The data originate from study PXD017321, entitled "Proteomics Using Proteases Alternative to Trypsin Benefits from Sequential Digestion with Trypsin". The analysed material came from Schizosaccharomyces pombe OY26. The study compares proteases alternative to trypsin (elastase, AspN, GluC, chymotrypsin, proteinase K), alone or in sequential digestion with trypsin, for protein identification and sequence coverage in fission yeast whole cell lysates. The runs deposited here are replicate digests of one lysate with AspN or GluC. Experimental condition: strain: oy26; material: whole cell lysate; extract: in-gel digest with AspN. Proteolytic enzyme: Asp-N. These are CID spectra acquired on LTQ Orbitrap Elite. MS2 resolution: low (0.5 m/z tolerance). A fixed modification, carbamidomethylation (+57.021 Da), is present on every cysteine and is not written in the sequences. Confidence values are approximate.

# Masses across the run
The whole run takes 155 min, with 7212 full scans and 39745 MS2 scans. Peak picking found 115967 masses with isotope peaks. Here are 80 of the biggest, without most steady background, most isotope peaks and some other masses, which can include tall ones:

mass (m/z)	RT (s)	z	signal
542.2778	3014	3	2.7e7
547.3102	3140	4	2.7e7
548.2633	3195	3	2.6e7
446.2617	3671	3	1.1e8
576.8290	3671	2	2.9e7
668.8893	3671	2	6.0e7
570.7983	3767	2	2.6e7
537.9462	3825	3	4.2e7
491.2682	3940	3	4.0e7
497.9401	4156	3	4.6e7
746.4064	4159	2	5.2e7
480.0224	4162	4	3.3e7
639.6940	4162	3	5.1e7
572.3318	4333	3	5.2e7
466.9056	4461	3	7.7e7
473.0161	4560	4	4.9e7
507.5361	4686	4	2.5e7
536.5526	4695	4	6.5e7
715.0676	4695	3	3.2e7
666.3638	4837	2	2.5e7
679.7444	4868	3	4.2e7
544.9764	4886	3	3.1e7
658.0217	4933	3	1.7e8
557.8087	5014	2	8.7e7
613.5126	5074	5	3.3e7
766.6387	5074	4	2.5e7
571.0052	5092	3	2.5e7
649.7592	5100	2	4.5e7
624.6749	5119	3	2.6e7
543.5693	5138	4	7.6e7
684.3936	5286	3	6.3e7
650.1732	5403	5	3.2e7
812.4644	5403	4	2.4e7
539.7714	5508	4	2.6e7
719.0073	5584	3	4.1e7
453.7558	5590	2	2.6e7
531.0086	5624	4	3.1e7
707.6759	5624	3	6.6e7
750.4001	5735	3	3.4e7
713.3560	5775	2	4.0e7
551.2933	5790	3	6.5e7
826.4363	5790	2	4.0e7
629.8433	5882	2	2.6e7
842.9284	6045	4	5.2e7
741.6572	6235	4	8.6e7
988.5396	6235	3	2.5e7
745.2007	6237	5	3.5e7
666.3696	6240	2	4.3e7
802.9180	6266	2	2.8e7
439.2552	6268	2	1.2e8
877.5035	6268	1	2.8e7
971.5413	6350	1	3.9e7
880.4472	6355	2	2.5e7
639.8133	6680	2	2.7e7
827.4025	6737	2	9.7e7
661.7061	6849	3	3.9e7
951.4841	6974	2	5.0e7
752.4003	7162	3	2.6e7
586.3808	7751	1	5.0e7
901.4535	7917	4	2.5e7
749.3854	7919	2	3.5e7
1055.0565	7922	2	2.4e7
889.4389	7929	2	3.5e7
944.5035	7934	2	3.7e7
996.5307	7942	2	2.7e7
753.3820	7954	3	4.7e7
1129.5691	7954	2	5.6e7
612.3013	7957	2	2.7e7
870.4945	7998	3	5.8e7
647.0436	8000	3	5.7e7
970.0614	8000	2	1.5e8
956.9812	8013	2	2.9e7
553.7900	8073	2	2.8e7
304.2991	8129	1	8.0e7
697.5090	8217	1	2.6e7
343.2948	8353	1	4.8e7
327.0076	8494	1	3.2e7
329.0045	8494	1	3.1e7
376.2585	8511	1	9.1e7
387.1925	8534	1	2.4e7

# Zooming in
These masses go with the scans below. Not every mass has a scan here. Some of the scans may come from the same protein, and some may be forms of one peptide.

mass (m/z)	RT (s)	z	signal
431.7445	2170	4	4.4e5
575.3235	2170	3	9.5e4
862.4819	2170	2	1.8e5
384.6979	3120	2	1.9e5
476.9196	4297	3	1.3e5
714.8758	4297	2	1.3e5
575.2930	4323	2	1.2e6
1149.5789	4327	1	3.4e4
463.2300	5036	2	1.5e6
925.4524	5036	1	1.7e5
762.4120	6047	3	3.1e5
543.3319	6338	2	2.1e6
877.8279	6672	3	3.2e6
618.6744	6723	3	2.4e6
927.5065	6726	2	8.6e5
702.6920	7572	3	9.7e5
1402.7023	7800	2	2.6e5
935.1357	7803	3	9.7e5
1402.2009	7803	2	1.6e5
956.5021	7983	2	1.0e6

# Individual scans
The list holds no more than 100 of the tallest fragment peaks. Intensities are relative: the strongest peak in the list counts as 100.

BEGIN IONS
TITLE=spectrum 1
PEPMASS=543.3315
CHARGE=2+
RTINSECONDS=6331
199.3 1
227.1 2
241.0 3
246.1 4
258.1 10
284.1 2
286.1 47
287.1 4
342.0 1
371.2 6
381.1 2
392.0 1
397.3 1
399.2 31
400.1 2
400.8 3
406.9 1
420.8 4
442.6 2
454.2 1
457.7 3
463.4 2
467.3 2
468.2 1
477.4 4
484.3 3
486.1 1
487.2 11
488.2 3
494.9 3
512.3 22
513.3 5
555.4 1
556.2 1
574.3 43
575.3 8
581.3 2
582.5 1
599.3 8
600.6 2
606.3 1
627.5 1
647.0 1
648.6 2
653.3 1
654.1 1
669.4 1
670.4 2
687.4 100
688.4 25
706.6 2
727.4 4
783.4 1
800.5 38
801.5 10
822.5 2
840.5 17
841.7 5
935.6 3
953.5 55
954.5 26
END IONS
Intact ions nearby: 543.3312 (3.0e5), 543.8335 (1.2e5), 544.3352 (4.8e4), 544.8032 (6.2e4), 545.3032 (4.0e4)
Sequence: DGLILSKLIN (prob. 99%)
Explained peaks: 246.1 = y2, 258.1 = a3, 286.1 = b3, 371.2 = a4, 381.1 = b4-H2O, 399.2 = b4, 400.1 = b4 13C, 400.8 = y7 2+, 420.8 = b8 2+, 484.3 = a5, 487.2 = y4, 488.2 = y4 13C, 512.3 = b5, 513.3 = b5 13C, 574.3 = y5, 575.3 = y5 13C, 581.3 = b6-H2O, 599.3 = b6, 687.4 = y6, 688.4 = y6 13C, 727.4 = b7, 800.5 = y7, 801.5 = y7 13C, 840.5 = b8, 935.6 = b9-H2O, 953.5 = b9, 954.5 = b9 13C

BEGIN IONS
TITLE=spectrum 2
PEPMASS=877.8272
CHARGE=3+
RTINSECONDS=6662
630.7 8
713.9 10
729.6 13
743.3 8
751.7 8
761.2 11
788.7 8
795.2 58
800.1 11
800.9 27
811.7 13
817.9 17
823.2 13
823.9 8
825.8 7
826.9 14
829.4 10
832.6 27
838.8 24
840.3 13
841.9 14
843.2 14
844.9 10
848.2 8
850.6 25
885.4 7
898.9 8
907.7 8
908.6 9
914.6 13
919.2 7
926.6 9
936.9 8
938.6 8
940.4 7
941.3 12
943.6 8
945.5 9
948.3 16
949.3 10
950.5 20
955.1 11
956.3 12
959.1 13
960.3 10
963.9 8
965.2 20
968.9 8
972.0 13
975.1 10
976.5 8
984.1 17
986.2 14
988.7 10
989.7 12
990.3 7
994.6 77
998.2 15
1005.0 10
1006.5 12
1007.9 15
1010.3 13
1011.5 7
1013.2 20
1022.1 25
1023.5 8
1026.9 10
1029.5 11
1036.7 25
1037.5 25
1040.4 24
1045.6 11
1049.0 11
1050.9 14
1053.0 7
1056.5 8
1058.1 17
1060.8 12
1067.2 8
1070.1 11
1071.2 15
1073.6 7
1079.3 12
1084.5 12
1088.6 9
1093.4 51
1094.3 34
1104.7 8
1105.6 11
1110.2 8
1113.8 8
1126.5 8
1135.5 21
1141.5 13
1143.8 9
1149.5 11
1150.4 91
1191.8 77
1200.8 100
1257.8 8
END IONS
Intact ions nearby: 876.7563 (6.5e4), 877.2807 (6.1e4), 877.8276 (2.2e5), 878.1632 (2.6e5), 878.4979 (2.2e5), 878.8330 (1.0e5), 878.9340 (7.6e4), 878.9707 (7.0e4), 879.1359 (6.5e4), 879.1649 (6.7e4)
Sequence: [Acetyl]-MLALKLQKKYPELTNEEILTLT (prob. 99%)
Explained peaks: 800.1 = b13 2+, 832.6 = y14 2+, 850.6 = b14 2+, 907.7 = b15 2+, 972.0 = b16 2+, 1036.7 = b17 2+, 1093.4 = b18 2+

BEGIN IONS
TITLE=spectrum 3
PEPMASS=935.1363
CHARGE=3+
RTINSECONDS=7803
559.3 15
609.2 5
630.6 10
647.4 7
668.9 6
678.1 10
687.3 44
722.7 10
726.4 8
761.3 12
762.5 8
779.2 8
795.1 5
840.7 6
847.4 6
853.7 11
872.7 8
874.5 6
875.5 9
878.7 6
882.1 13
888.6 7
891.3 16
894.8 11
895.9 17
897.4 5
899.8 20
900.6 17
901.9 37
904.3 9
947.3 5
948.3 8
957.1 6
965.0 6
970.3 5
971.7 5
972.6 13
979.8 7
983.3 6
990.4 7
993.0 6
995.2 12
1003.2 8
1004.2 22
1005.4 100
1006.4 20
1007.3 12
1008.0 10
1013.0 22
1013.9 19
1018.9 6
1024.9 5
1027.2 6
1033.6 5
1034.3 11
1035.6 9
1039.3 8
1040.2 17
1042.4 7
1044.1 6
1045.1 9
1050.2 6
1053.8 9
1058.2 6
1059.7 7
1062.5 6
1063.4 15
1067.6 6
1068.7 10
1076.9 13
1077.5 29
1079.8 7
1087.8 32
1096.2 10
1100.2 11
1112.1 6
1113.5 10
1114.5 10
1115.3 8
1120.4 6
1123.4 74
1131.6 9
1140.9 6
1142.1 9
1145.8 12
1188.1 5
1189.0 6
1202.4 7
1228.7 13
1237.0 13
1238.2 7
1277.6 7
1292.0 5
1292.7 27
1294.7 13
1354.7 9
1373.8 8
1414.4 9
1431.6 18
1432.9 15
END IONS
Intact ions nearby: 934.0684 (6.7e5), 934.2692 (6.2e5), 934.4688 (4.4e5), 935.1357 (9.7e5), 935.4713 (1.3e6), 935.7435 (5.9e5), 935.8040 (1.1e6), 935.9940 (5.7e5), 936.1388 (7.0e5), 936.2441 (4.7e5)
Sequence: DGENYTVLLNQLAPELCSRAPLQTT (prob. 90%)
Explained peaks: 559.3 = y5, 687.3 = y12 2+, 722.7 = y13 2+, 761.3 = b7-H2O, 779.2 = b7 or y14 2+, 899.8 = y16 2+, 1005.4 = b9, 1006.4 = b9 13C, 1013.0 = y18 2+, 1033.6 = y9, 1062.5 = y19 2+, 1087.8 = b19 2+, 1123.4 = b20 2+, 1431.6 = b13

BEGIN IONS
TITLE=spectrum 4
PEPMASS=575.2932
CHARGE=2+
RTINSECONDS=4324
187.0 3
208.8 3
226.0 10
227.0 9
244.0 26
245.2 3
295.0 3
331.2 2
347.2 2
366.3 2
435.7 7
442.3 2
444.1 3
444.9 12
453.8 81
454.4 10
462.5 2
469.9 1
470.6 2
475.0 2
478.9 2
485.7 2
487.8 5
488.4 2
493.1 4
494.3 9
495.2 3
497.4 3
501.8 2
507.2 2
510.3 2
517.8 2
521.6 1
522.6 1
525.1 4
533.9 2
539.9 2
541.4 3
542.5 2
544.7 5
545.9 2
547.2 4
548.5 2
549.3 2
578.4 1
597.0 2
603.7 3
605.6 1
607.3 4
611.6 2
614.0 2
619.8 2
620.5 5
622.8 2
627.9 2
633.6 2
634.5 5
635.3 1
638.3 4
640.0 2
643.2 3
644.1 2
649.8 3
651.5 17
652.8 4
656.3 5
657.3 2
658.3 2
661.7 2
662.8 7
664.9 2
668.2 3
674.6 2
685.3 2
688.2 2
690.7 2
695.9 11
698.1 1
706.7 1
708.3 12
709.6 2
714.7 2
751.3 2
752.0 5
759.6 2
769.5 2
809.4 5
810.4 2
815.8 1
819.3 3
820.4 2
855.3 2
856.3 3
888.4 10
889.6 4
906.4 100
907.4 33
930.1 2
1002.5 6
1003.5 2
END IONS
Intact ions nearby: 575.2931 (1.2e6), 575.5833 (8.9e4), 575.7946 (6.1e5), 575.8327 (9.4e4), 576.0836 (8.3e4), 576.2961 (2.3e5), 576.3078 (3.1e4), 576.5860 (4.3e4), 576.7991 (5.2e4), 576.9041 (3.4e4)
Sequence: DQPTTIKAFE (prob. 99%)
Explained peaks: 226.0 = b2-H2O, 244.0 = b2, 295.0 = y2, 444.9 = y8-H2O 2+, 453.8 = y8 2+, 494.3 = y4, 495.2 = y4 13C, 607.3 = y5, 638.3 = b6-H2O, 656.3 = b6, 657.3 = b6 13C, 708.3 = y6, 809.4 = y7, 810.4 = y7 13C, 888.4 = y8-H2O, 889.6 = y8-H2O 13C, 906.4 = y8, 907.4 = y8 13C, 1002.5 = b9, 1003.5 = b9 13C

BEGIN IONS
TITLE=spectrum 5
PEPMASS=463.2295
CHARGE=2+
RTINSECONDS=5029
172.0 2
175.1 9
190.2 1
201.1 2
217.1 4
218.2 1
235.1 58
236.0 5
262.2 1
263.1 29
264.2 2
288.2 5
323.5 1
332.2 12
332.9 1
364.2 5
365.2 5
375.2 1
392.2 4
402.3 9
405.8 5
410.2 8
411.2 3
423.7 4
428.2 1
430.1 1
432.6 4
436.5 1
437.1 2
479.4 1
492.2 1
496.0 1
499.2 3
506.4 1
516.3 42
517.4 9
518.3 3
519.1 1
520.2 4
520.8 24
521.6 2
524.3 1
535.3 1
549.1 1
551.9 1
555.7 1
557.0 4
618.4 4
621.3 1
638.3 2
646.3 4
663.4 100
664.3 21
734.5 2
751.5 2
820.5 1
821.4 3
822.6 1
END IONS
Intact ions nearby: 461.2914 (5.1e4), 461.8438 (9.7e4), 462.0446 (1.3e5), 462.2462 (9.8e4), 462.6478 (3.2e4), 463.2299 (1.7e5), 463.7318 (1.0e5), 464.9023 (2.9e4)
Sequence: DFFNNLR (prob. 99%)
Explained peaks: 175.1 = y1, 235.1 = a2, 263.1 = b2, 288.2 = y2, 332.2 = y5 2+, 392.2 = b3-H2O, 402.3 = y3, 405.8 = y6 2+, 410.2 = b3, 499.2 = y4-NH3, 516.3 = y4, 517.4 = y4 13C, 646.3 = y5-NH3, 663.4 = y5, 664.3 = y5 13C

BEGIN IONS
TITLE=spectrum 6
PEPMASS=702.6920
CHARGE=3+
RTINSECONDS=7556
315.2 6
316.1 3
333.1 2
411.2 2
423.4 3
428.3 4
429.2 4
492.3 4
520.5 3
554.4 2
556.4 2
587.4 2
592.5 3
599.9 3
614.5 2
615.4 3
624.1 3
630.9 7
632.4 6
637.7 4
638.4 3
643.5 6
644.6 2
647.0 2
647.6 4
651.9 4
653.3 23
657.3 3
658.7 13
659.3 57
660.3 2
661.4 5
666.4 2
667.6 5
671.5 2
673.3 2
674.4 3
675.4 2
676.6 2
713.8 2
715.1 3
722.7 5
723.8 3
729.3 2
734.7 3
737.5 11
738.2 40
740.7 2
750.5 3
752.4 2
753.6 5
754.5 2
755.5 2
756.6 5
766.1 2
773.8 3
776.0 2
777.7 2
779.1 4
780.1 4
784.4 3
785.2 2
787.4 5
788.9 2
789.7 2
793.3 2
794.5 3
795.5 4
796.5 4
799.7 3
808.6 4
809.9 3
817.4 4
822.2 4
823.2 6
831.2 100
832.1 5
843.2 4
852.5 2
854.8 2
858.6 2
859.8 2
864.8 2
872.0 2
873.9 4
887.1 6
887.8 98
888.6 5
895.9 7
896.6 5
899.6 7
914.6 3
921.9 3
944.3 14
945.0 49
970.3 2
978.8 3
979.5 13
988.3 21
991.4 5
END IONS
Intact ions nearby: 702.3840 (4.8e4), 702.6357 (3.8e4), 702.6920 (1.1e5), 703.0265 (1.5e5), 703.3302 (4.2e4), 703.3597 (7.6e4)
Sequence: DAEGEREARVFTLWLNSL (prob. 99%)
Explained peaks: 333.1 = y3, 632.4 = y5, 653.3 = b17-H2O 3+ or b17-NH3 3+, 659.3 = b17 3+, 738.2 = b13 2+, 787.4 = b7, 831.2 = b14 2+, 887.8 = b15 2+, 944.3 = b16 2+, 979.5 = b17-NH3 2+ or b17-H2O 2+, 988.3 = b17 2+

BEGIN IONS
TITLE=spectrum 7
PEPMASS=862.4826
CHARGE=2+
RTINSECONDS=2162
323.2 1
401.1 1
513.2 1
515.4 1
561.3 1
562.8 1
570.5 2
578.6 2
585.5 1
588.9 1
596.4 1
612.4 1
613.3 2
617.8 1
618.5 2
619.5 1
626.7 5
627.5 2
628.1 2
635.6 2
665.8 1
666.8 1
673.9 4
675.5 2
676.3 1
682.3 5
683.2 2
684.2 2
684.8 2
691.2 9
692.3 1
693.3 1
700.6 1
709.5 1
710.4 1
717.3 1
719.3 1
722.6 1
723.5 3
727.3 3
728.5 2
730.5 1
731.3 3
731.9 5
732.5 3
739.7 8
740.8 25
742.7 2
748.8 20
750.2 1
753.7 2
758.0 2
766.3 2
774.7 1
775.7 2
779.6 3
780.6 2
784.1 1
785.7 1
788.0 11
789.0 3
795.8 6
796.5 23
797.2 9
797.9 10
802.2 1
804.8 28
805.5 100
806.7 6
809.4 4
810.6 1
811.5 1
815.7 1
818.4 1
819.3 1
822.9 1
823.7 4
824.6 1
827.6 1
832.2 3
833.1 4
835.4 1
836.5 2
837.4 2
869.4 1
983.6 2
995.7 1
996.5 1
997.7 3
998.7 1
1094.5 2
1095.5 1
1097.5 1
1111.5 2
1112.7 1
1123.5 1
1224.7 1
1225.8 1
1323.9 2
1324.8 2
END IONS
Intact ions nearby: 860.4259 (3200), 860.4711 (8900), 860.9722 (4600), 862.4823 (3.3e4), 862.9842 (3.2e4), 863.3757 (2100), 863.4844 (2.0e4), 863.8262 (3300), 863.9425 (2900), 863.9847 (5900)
Sequence: DERVLNKQRNNKPL (prob. 99%)
Explained peaks: 723.5 = y6-H2O, 727.3 = b6, 728.5 = b6 13C, 740.8 = y12 2+, 748.8 = b12 2+, 788.0 = b13-H2O 2+, 797.2 = b13 2+, 804.8 = y13 2+, 997.7 = y8, 998.7 = y8 13C

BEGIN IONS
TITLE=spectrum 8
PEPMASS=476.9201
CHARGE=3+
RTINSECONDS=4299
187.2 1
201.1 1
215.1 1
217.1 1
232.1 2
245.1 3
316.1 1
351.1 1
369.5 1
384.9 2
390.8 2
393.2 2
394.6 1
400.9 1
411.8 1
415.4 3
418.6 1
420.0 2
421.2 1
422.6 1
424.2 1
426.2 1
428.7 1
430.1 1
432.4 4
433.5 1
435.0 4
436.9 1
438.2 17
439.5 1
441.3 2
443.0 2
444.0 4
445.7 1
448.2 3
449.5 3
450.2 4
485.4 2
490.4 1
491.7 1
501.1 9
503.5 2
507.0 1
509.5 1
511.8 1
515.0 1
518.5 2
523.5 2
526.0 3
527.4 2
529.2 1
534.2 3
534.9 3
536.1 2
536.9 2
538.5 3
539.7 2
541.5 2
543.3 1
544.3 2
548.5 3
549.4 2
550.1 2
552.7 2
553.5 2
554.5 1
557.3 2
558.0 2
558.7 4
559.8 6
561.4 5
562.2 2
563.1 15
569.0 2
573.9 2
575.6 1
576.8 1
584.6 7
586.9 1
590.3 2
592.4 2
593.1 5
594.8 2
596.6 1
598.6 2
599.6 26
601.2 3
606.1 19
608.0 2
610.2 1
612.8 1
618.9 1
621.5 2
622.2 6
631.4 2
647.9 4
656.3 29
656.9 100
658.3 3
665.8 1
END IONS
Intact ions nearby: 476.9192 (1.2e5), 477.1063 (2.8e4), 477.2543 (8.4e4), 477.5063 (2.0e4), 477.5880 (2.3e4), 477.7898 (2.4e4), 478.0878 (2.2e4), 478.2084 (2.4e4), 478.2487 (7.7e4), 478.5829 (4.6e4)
Sequence: DEVREAIREVNV (prob. 95%)
Explained peaks: 245.1 = b2, 438.2 = b11 3+, 599.6 = b10 2+, 656.3 = b11 2+

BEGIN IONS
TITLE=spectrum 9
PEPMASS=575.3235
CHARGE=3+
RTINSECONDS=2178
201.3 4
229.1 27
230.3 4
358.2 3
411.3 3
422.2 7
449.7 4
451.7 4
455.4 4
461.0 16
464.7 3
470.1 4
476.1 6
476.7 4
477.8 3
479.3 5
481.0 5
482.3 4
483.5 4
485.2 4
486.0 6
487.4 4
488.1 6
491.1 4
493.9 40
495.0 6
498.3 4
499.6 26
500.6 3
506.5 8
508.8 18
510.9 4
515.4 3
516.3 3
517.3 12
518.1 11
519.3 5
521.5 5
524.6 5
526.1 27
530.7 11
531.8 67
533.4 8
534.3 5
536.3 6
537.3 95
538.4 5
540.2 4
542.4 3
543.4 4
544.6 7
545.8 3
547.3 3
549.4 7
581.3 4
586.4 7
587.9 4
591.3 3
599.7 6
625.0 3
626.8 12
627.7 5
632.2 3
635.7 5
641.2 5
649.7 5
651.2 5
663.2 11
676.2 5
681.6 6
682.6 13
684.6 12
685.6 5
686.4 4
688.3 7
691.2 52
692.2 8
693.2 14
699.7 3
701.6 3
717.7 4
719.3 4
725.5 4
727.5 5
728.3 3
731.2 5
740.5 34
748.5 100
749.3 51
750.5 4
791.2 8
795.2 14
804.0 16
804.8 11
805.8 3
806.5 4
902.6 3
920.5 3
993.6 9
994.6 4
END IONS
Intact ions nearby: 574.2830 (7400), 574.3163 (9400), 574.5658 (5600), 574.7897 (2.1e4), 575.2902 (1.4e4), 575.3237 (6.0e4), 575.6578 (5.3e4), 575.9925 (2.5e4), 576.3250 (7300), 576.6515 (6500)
Same neutral mass as scan 7, in a different charge state and at about the same time. Shared peaks include scan 7's b6, b12 2+ and y12 2+.
Sequence: DERVLNKQRNNKPL (prob. 95%)
Explained peaks: 229.1 = y2, 493.9 = y12 3+, 499.6 = y8 2+ or b12 3+, 531.8 = b13 3+, 537.3 = y13 3+, 684.6 = b11 2+, 727.5 = b6, 740.5 = y12 2+, 748.5 = b12 2+

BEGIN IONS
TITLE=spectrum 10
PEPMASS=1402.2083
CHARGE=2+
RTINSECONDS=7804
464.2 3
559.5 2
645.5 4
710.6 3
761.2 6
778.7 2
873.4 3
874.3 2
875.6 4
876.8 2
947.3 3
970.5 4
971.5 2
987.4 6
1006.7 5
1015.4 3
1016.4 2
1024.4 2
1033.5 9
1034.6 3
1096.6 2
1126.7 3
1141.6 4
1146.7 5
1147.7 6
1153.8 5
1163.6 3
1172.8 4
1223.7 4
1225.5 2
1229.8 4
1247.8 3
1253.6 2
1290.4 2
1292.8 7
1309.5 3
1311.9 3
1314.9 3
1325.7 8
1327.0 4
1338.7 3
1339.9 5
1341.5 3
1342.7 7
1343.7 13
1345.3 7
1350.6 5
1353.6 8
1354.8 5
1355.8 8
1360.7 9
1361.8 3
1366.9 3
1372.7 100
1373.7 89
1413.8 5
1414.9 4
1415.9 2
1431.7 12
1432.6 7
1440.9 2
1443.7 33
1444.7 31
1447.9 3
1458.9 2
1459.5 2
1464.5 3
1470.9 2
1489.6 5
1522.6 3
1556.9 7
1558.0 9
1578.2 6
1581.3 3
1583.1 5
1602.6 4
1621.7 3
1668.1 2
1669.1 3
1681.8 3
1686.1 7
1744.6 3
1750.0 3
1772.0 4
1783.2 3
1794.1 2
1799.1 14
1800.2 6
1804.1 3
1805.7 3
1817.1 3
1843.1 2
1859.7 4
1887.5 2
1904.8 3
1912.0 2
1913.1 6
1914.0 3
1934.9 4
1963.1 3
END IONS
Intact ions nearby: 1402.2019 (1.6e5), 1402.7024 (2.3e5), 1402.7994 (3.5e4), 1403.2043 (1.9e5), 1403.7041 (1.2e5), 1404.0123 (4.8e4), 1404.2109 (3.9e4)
Sequence: DGENYTVLLNQLAPELCSRAPLQTT (prob. 90%)
Explained peaks: 987.4 = b9-H2O, 1033.5 = y9, 1034.6 = y9 13C, 1146.7 = y10, 1343.7 = b12-NH3, 1360.7 = b12, 1361.8 = b12 13C, 1372.7 = y12, 1373.7 = y12 13C, 1431.7 = b13, 1432.6 = b13 13C, 1443.7 = y13, 1444.7 = y13 13C, 1556.9 = y14, 1799.1 = y16, 1800.2 = y16 13C, 1912.0 = y17

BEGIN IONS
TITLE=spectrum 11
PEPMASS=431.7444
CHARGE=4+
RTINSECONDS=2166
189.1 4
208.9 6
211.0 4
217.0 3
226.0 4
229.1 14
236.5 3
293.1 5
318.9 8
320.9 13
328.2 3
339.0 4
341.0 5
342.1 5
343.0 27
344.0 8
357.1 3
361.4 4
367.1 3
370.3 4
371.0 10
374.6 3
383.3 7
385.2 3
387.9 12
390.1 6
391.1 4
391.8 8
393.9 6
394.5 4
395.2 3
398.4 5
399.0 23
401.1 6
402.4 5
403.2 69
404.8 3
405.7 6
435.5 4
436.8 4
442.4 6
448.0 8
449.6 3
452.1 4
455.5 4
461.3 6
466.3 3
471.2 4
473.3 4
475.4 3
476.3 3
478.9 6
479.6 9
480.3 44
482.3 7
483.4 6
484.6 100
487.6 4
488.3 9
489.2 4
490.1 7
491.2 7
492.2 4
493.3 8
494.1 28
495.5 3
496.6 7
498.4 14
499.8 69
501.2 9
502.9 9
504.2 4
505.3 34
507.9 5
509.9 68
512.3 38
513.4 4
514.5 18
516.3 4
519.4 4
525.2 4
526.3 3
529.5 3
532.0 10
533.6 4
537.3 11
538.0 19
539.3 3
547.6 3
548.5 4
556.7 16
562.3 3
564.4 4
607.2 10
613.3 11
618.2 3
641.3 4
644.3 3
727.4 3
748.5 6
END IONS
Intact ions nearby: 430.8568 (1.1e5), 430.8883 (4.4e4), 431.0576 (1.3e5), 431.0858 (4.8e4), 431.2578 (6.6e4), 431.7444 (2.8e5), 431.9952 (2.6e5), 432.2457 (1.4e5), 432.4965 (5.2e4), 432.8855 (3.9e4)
The same neutral mass as scan 9, at another charge and at about the same time. Recurring here: scan 9's b6, y2 and y12 3+.
Sequence: DERVLNKQRNNKPL (prob. 99%)
Explained peaks: 229.1 = y2, 401.1 = b3, 471.2 = y4, 494.1 = y12 3+, 499.8 = y8 2+, 556.7 = y9 2+, 613.3 = b5, 727.4 = b6

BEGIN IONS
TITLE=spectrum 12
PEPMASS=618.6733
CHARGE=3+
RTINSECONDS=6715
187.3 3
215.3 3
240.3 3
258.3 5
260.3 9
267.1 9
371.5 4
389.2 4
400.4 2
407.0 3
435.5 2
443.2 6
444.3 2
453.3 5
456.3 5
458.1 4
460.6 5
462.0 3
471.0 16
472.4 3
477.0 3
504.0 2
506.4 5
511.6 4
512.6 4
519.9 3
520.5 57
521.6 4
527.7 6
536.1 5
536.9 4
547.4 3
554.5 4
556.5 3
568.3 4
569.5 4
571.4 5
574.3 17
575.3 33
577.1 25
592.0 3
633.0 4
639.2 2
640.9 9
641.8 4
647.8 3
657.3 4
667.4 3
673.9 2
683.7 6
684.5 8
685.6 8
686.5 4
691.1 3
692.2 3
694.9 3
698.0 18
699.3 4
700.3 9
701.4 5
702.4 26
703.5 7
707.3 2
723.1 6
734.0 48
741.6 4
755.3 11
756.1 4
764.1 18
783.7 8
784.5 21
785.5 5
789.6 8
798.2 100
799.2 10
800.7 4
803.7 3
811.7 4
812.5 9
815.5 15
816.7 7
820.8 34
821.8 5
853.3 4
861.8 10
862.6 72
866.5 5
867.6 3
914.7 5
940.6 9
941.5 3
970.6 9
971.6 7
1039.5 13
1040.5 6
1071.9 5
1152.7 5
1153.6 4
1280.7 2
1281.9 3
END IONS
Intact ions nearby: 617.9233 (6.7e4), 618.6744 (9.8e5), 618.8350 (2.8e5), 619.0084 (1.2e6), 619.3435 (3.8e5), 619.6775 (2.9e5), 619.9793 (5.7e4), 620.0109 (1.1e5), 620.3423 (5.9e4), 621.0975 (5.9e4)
Sequence: DVLQRAEQVLQNAEKL (prob. 99%)
Explained peaks: 187.3 = a2, 215.3 = b2, 260.3 = y2, 389.2 = y3, 456.3 = b4, 471.0 = b8 2+, 520.5 = b9 2+, 574.3 = y5, 575.3 = b15 3+, 577.1 = b10 2+, 640.9 = b11 2+, 684.5 = y6-H2O, 698.0 = b12 2+, 700.3 = y12 2+, 702.4 = y6, 703.5 = y6 13C, 764.1 = y13 2+, 784.5 = a7, 798.2 = b14 2+, 812.5 = b7, 815.5 = y7, 816.7 = y7 13C, 820.8 = y14 2+, 914.7 = y8, 940.6 = b8, 941.5 = b8 13C, 1039.5 = b9, 1040.5 = b9 13C, 1152.7 = b10, 1153.6 = b10 13C, 1280.7 = b11

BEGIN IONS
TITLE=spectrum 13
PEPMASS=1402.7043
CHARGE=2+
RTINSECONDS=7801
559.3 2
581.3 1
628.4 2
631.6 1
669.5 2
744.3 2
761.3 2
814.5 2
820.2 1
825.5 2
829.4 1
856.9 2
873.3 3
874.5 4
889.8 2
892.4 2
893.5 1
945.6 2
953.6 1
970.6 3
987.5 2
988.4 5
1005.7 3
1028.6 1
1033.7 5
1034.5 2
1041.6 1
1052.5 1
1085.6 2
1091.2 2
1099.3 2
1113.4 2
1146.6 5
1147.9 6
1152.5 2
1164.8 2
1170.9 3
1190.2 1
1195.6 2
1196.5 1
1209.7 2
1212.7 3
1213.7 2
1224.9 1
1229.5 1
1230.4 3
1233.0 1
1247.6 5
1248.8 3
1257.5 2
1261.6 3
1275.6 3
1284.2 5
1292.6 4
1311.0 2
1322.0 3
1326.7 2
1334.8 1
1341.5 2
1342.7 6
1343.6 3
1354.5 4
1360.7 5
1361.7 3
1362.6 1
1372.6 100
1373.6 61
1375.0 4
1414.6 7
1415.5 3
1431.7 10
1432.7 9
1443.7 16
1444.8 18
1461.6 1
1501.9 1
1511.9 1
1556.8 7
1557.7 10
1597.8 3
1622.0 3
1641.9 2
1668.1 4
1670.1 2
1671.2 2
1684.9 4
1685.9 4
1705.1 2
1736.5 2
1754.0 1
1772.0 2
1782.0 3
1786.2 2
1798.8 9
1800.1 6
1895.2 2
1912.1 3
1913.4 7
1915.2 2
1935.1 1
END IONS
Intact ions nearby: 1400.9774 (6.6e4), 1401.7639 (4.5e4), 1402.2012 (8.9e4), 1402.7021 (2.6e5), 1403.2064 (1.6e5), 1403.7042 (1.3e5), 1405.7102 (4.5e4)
Sequence: DGENYTVLLNQLAPELCSRAPLQTT picked at isotope +1 (prob. 98%)
Explained peaks: 559.3 = y5, 761.3 = b7-H2O, 873.3 = y8, 874.5 = b8-H2O, 988.4 = b9-NH3, 1146.6 = y10, 1230.4 = b11-NH3, 1247.6 = b11, 1248.8 = b11 13C, 1275.6 = y11, 1360.7 = b12, 1361.7 = b12 13C, 1372.6 = y12, 1373.6 = y12 13C, 1414.6 = b13-NH3, 1415.5 = b13-NH3 13C, 1431.7 = b13, 1432.7 = b13 13C, 1443.7 = y13, 1444.8 = y13 13C, 1556.8 = y14, 1684.9 = y15, 1685.9 = y15 13C, 1798.8 = y16, 1912.1 = y17

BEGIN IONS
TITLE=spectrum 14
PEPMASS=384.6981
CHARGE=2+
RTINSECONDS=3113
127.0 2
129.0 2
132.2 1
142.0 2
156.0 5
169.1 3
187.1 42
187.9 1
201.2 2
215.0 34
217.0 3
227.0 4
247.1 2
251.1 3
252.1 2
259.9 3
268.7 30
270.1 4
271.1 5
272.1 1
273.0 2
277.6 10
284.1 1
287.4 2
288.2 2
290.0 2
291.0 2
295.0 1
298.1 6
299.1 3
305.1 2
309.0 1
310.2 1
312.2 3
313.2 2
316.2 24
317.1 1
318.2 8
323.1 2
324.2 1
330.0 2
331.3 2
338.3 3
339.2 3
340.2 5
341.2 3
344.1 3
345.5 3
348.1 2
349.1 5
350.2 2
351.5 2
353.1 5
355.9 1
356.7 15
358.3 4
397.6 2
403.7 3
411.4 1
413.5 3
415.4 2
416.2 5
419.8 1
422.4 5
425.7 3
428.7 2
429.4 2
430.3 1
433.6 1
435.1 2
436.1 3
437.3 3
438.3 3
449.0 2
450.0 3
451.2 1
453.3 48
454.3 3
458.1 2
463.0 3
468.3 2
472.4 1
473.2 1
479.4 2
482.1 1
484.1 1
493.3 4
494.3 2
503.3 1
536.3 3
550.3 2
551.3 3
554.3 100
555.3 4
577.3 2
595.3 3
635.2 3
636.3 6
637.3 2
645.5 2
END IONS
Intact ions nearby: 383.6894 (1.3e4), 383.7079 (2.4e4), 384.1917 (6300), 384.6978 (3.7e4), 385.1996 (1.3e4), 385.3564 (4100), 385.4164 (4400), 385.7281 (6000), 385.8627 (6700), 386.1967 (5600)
Sequence: DVTPSIH (prob. 90%)
Explained peaks: 156.0 = y1, 187.1 = a2, 215.0 = b2, 268.7 = y5-H2O 2+, 277.6 = y5 2+, 288.2 = a3, 298.1 = b3-H2O, 316.2 = b3, 453.3 = y4, 454.3 = y4 13C, 536.3 = y5-H2O, 554.3 = y5, 555.3 = y5 13C, 595.3 = b6-H2O

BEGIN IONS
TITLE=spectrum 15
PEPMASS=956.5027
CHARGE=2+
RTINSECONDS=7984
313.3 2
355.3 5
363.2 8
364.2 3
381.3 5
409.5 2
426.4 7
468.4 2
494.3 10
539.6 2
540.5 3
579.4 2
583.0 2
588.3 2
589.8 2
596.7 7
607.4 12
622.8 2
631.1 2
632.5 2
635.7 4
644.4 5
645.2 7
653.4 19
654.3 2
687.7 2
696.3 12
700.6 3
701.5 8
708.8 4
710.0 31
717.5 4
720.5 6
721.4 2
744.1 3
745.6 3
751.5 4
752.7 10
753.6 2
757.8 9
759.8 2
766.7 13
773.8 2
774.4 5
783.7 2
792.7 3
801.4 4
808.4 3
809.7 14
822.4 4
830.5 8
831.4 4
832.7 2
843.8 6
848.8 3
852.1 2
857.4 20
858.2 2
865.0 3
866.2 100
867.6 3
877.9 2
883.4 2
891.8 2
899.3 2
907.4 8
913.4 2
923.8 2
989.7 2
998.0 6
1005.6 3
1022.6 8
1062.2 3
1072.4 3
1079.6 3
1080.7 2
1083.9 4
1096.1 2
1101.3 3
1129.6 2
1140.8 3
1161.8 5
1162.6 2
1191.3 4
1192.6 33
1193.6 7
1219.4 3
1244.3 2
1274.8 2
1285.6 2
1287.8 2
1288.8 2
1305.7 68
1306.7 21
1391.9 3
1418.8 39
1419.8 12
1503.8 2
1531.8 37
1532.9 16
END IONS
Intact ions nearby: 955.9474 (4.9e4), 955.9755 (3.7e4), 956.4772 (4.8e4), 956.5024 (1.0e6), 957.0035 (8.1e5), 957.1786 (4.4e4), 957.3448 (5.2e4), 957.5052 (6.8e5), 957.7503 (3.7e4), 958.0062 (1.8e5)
Sequence: DFFNNLRDGLILLQAY (prob. 99%)
Explained peaks: 363.2 = y3-H2O, 381.3 = y3, 494.3 = y4, 607.4 = y5, 653.4 = b11 2+, 710.0 = b12 2+, 720.5 = y6, 721.4 = y6 13C, 751.5 = b6, 766.7 = b13 2+, 866.2 = b15 2+, 907.4 = b7, 1005.6 = y9, 1022.6 = b8, 1079.6 = b9, 1080.7 = b9 13C, 1161.8 = y10, 1162.6 = y10 13C, 1192.6 = b10, 1193.6 = b10 13C, 1274.8 = y11, 1287.8 = b11-H2O, 1305.7 = b11, 1306.7 = b11 13C, 1418.8 = b12, 1419.8 = b12 13C, 1503.8 = a13, 1531.8 = b13, 1532.9 = b13 13C

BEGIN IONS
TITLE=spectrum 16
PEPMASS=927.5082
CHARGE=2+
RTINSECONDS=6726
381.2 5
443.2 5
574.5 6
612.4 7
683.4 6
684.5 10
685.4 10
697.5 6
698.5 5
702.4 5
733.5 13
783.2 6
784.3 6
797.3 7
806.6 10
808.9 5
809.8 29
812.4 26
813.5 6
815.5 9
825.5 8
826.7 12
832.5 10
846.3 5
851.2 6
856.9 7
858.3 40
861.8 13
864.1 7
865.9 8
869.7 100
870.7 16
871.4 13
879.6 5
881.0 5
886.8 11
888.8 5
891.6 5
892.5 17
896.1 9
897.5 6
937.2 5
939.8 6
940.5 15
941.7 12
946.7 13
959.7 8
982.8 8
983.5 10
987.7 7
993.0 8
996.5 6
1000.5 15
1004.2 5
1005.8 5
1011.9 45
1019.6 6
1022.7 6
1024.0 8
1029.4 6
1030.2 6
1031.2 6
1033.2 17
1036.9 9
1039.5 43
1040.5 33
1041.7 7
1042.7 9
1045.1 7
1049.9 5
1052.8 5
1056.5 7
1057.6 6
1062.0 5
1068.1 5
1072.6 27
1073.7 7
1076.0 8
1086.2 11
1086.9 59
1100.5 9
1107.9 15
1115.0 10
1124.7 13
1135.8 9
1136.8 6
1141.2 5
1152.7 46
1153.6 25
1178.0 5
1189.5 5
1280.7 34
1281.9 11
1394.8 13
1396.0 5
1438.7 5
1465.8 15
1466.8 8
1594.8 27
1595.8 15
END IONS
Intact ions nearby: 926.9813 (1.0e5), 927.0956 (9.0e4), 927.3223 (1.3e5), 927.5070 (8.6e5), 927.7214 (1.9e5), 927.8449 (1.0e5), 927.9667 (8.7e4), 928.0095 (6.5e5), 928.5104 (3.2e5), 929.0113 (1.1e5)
Same neutral mass as scan 12, at another charge and at about the same time. Recurring here: scan 12's b7, b8, b9, b10, b11, y6 and y7.
Sequence: DVLQRAEQVLQNAEKL (prob. 99%)
Explained peaks: 443.2 = y4-NH3, 612.4 = b5, 683.4 = b6, 685.4 = y6-NH3, 702.4 = y6, 733.5 = b13 2+, 784.3 = a7, 812.4 = b7, 813.5 = b7 13C, 815.5 = y7, 869.7 = y15 2+, 897.5 = y8-NH3, 940.5 = b8, 941.7 = b8 13C, 1039.5 = b9, 1040.5 = b9 13C, 1042.7 = y9, 1152.7 = b10, 1280.7 = b11, 1281.9 = b11 13C, 1394.8 = b12, 1396.0 = b12 13C, 1465.8 = b13, 1466.8 = b13 13C, 1594.8 = b14, 1595.8 = b14 13C

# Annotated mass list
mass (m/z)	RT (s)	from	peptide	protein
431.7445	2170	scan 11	DERVLNKQRNNKPL	fim1
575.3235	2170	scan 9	DERVLNKQRNNKPL	fim1
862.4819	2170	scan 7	DERVLNKQRNNKPL	fim1
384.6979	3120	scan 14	DVTPSIH	fim1
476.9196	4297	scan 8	DEVREAIREVNV	fim1
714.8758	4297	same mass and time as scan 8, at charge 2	DEVREAIREVNV	fim1
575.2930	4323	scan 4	DQPTTIKAFE	fim1
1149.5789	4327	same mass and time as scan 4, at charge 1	DQPTTIKAFE	fim1
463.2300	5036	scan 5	DFFNNLR	fim1
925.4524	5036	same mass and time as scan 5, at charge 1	DFFNNLR	fim1
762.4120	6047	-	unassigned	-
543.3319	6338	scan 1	DGLILSKLIN	fim1
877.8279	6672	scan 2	[Acetyl]-MLALKLQKKYPELTNEEILTLT	fim1
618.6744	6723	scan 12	DVLQRAEQVLQNAEKL	fim1
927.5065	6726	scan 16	DVLQRAEQVLQNAEKL	fim1
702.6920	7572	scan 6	DAEGEREARVFTLWLNSL	fim1
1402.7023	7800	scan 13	DGENYTVLLNQLAPELCSRAPLQTT picked at isotope +1	fim1
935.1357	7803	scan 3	DGENYTVLLNQLAPELCSRAPLQTT	fim1
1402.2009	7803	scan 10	DGENYTVLLNQLAPELCSRAPLQTT	fim1
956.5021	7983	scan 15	DFFNNLRDGLILLQAY	fim1

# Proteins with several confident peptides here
- Scans 1, 2, 3, 4, 5, 6, 7, 8, 9, 10, 11, 12, 13, 14, 15 and 16: 11 peptides of Fimbrin (fim1, O59945). These scans cover residues 1-22, 37-46, 54-65, 151-160, 168-181, 293-333 and 381-421 of its 614 residues.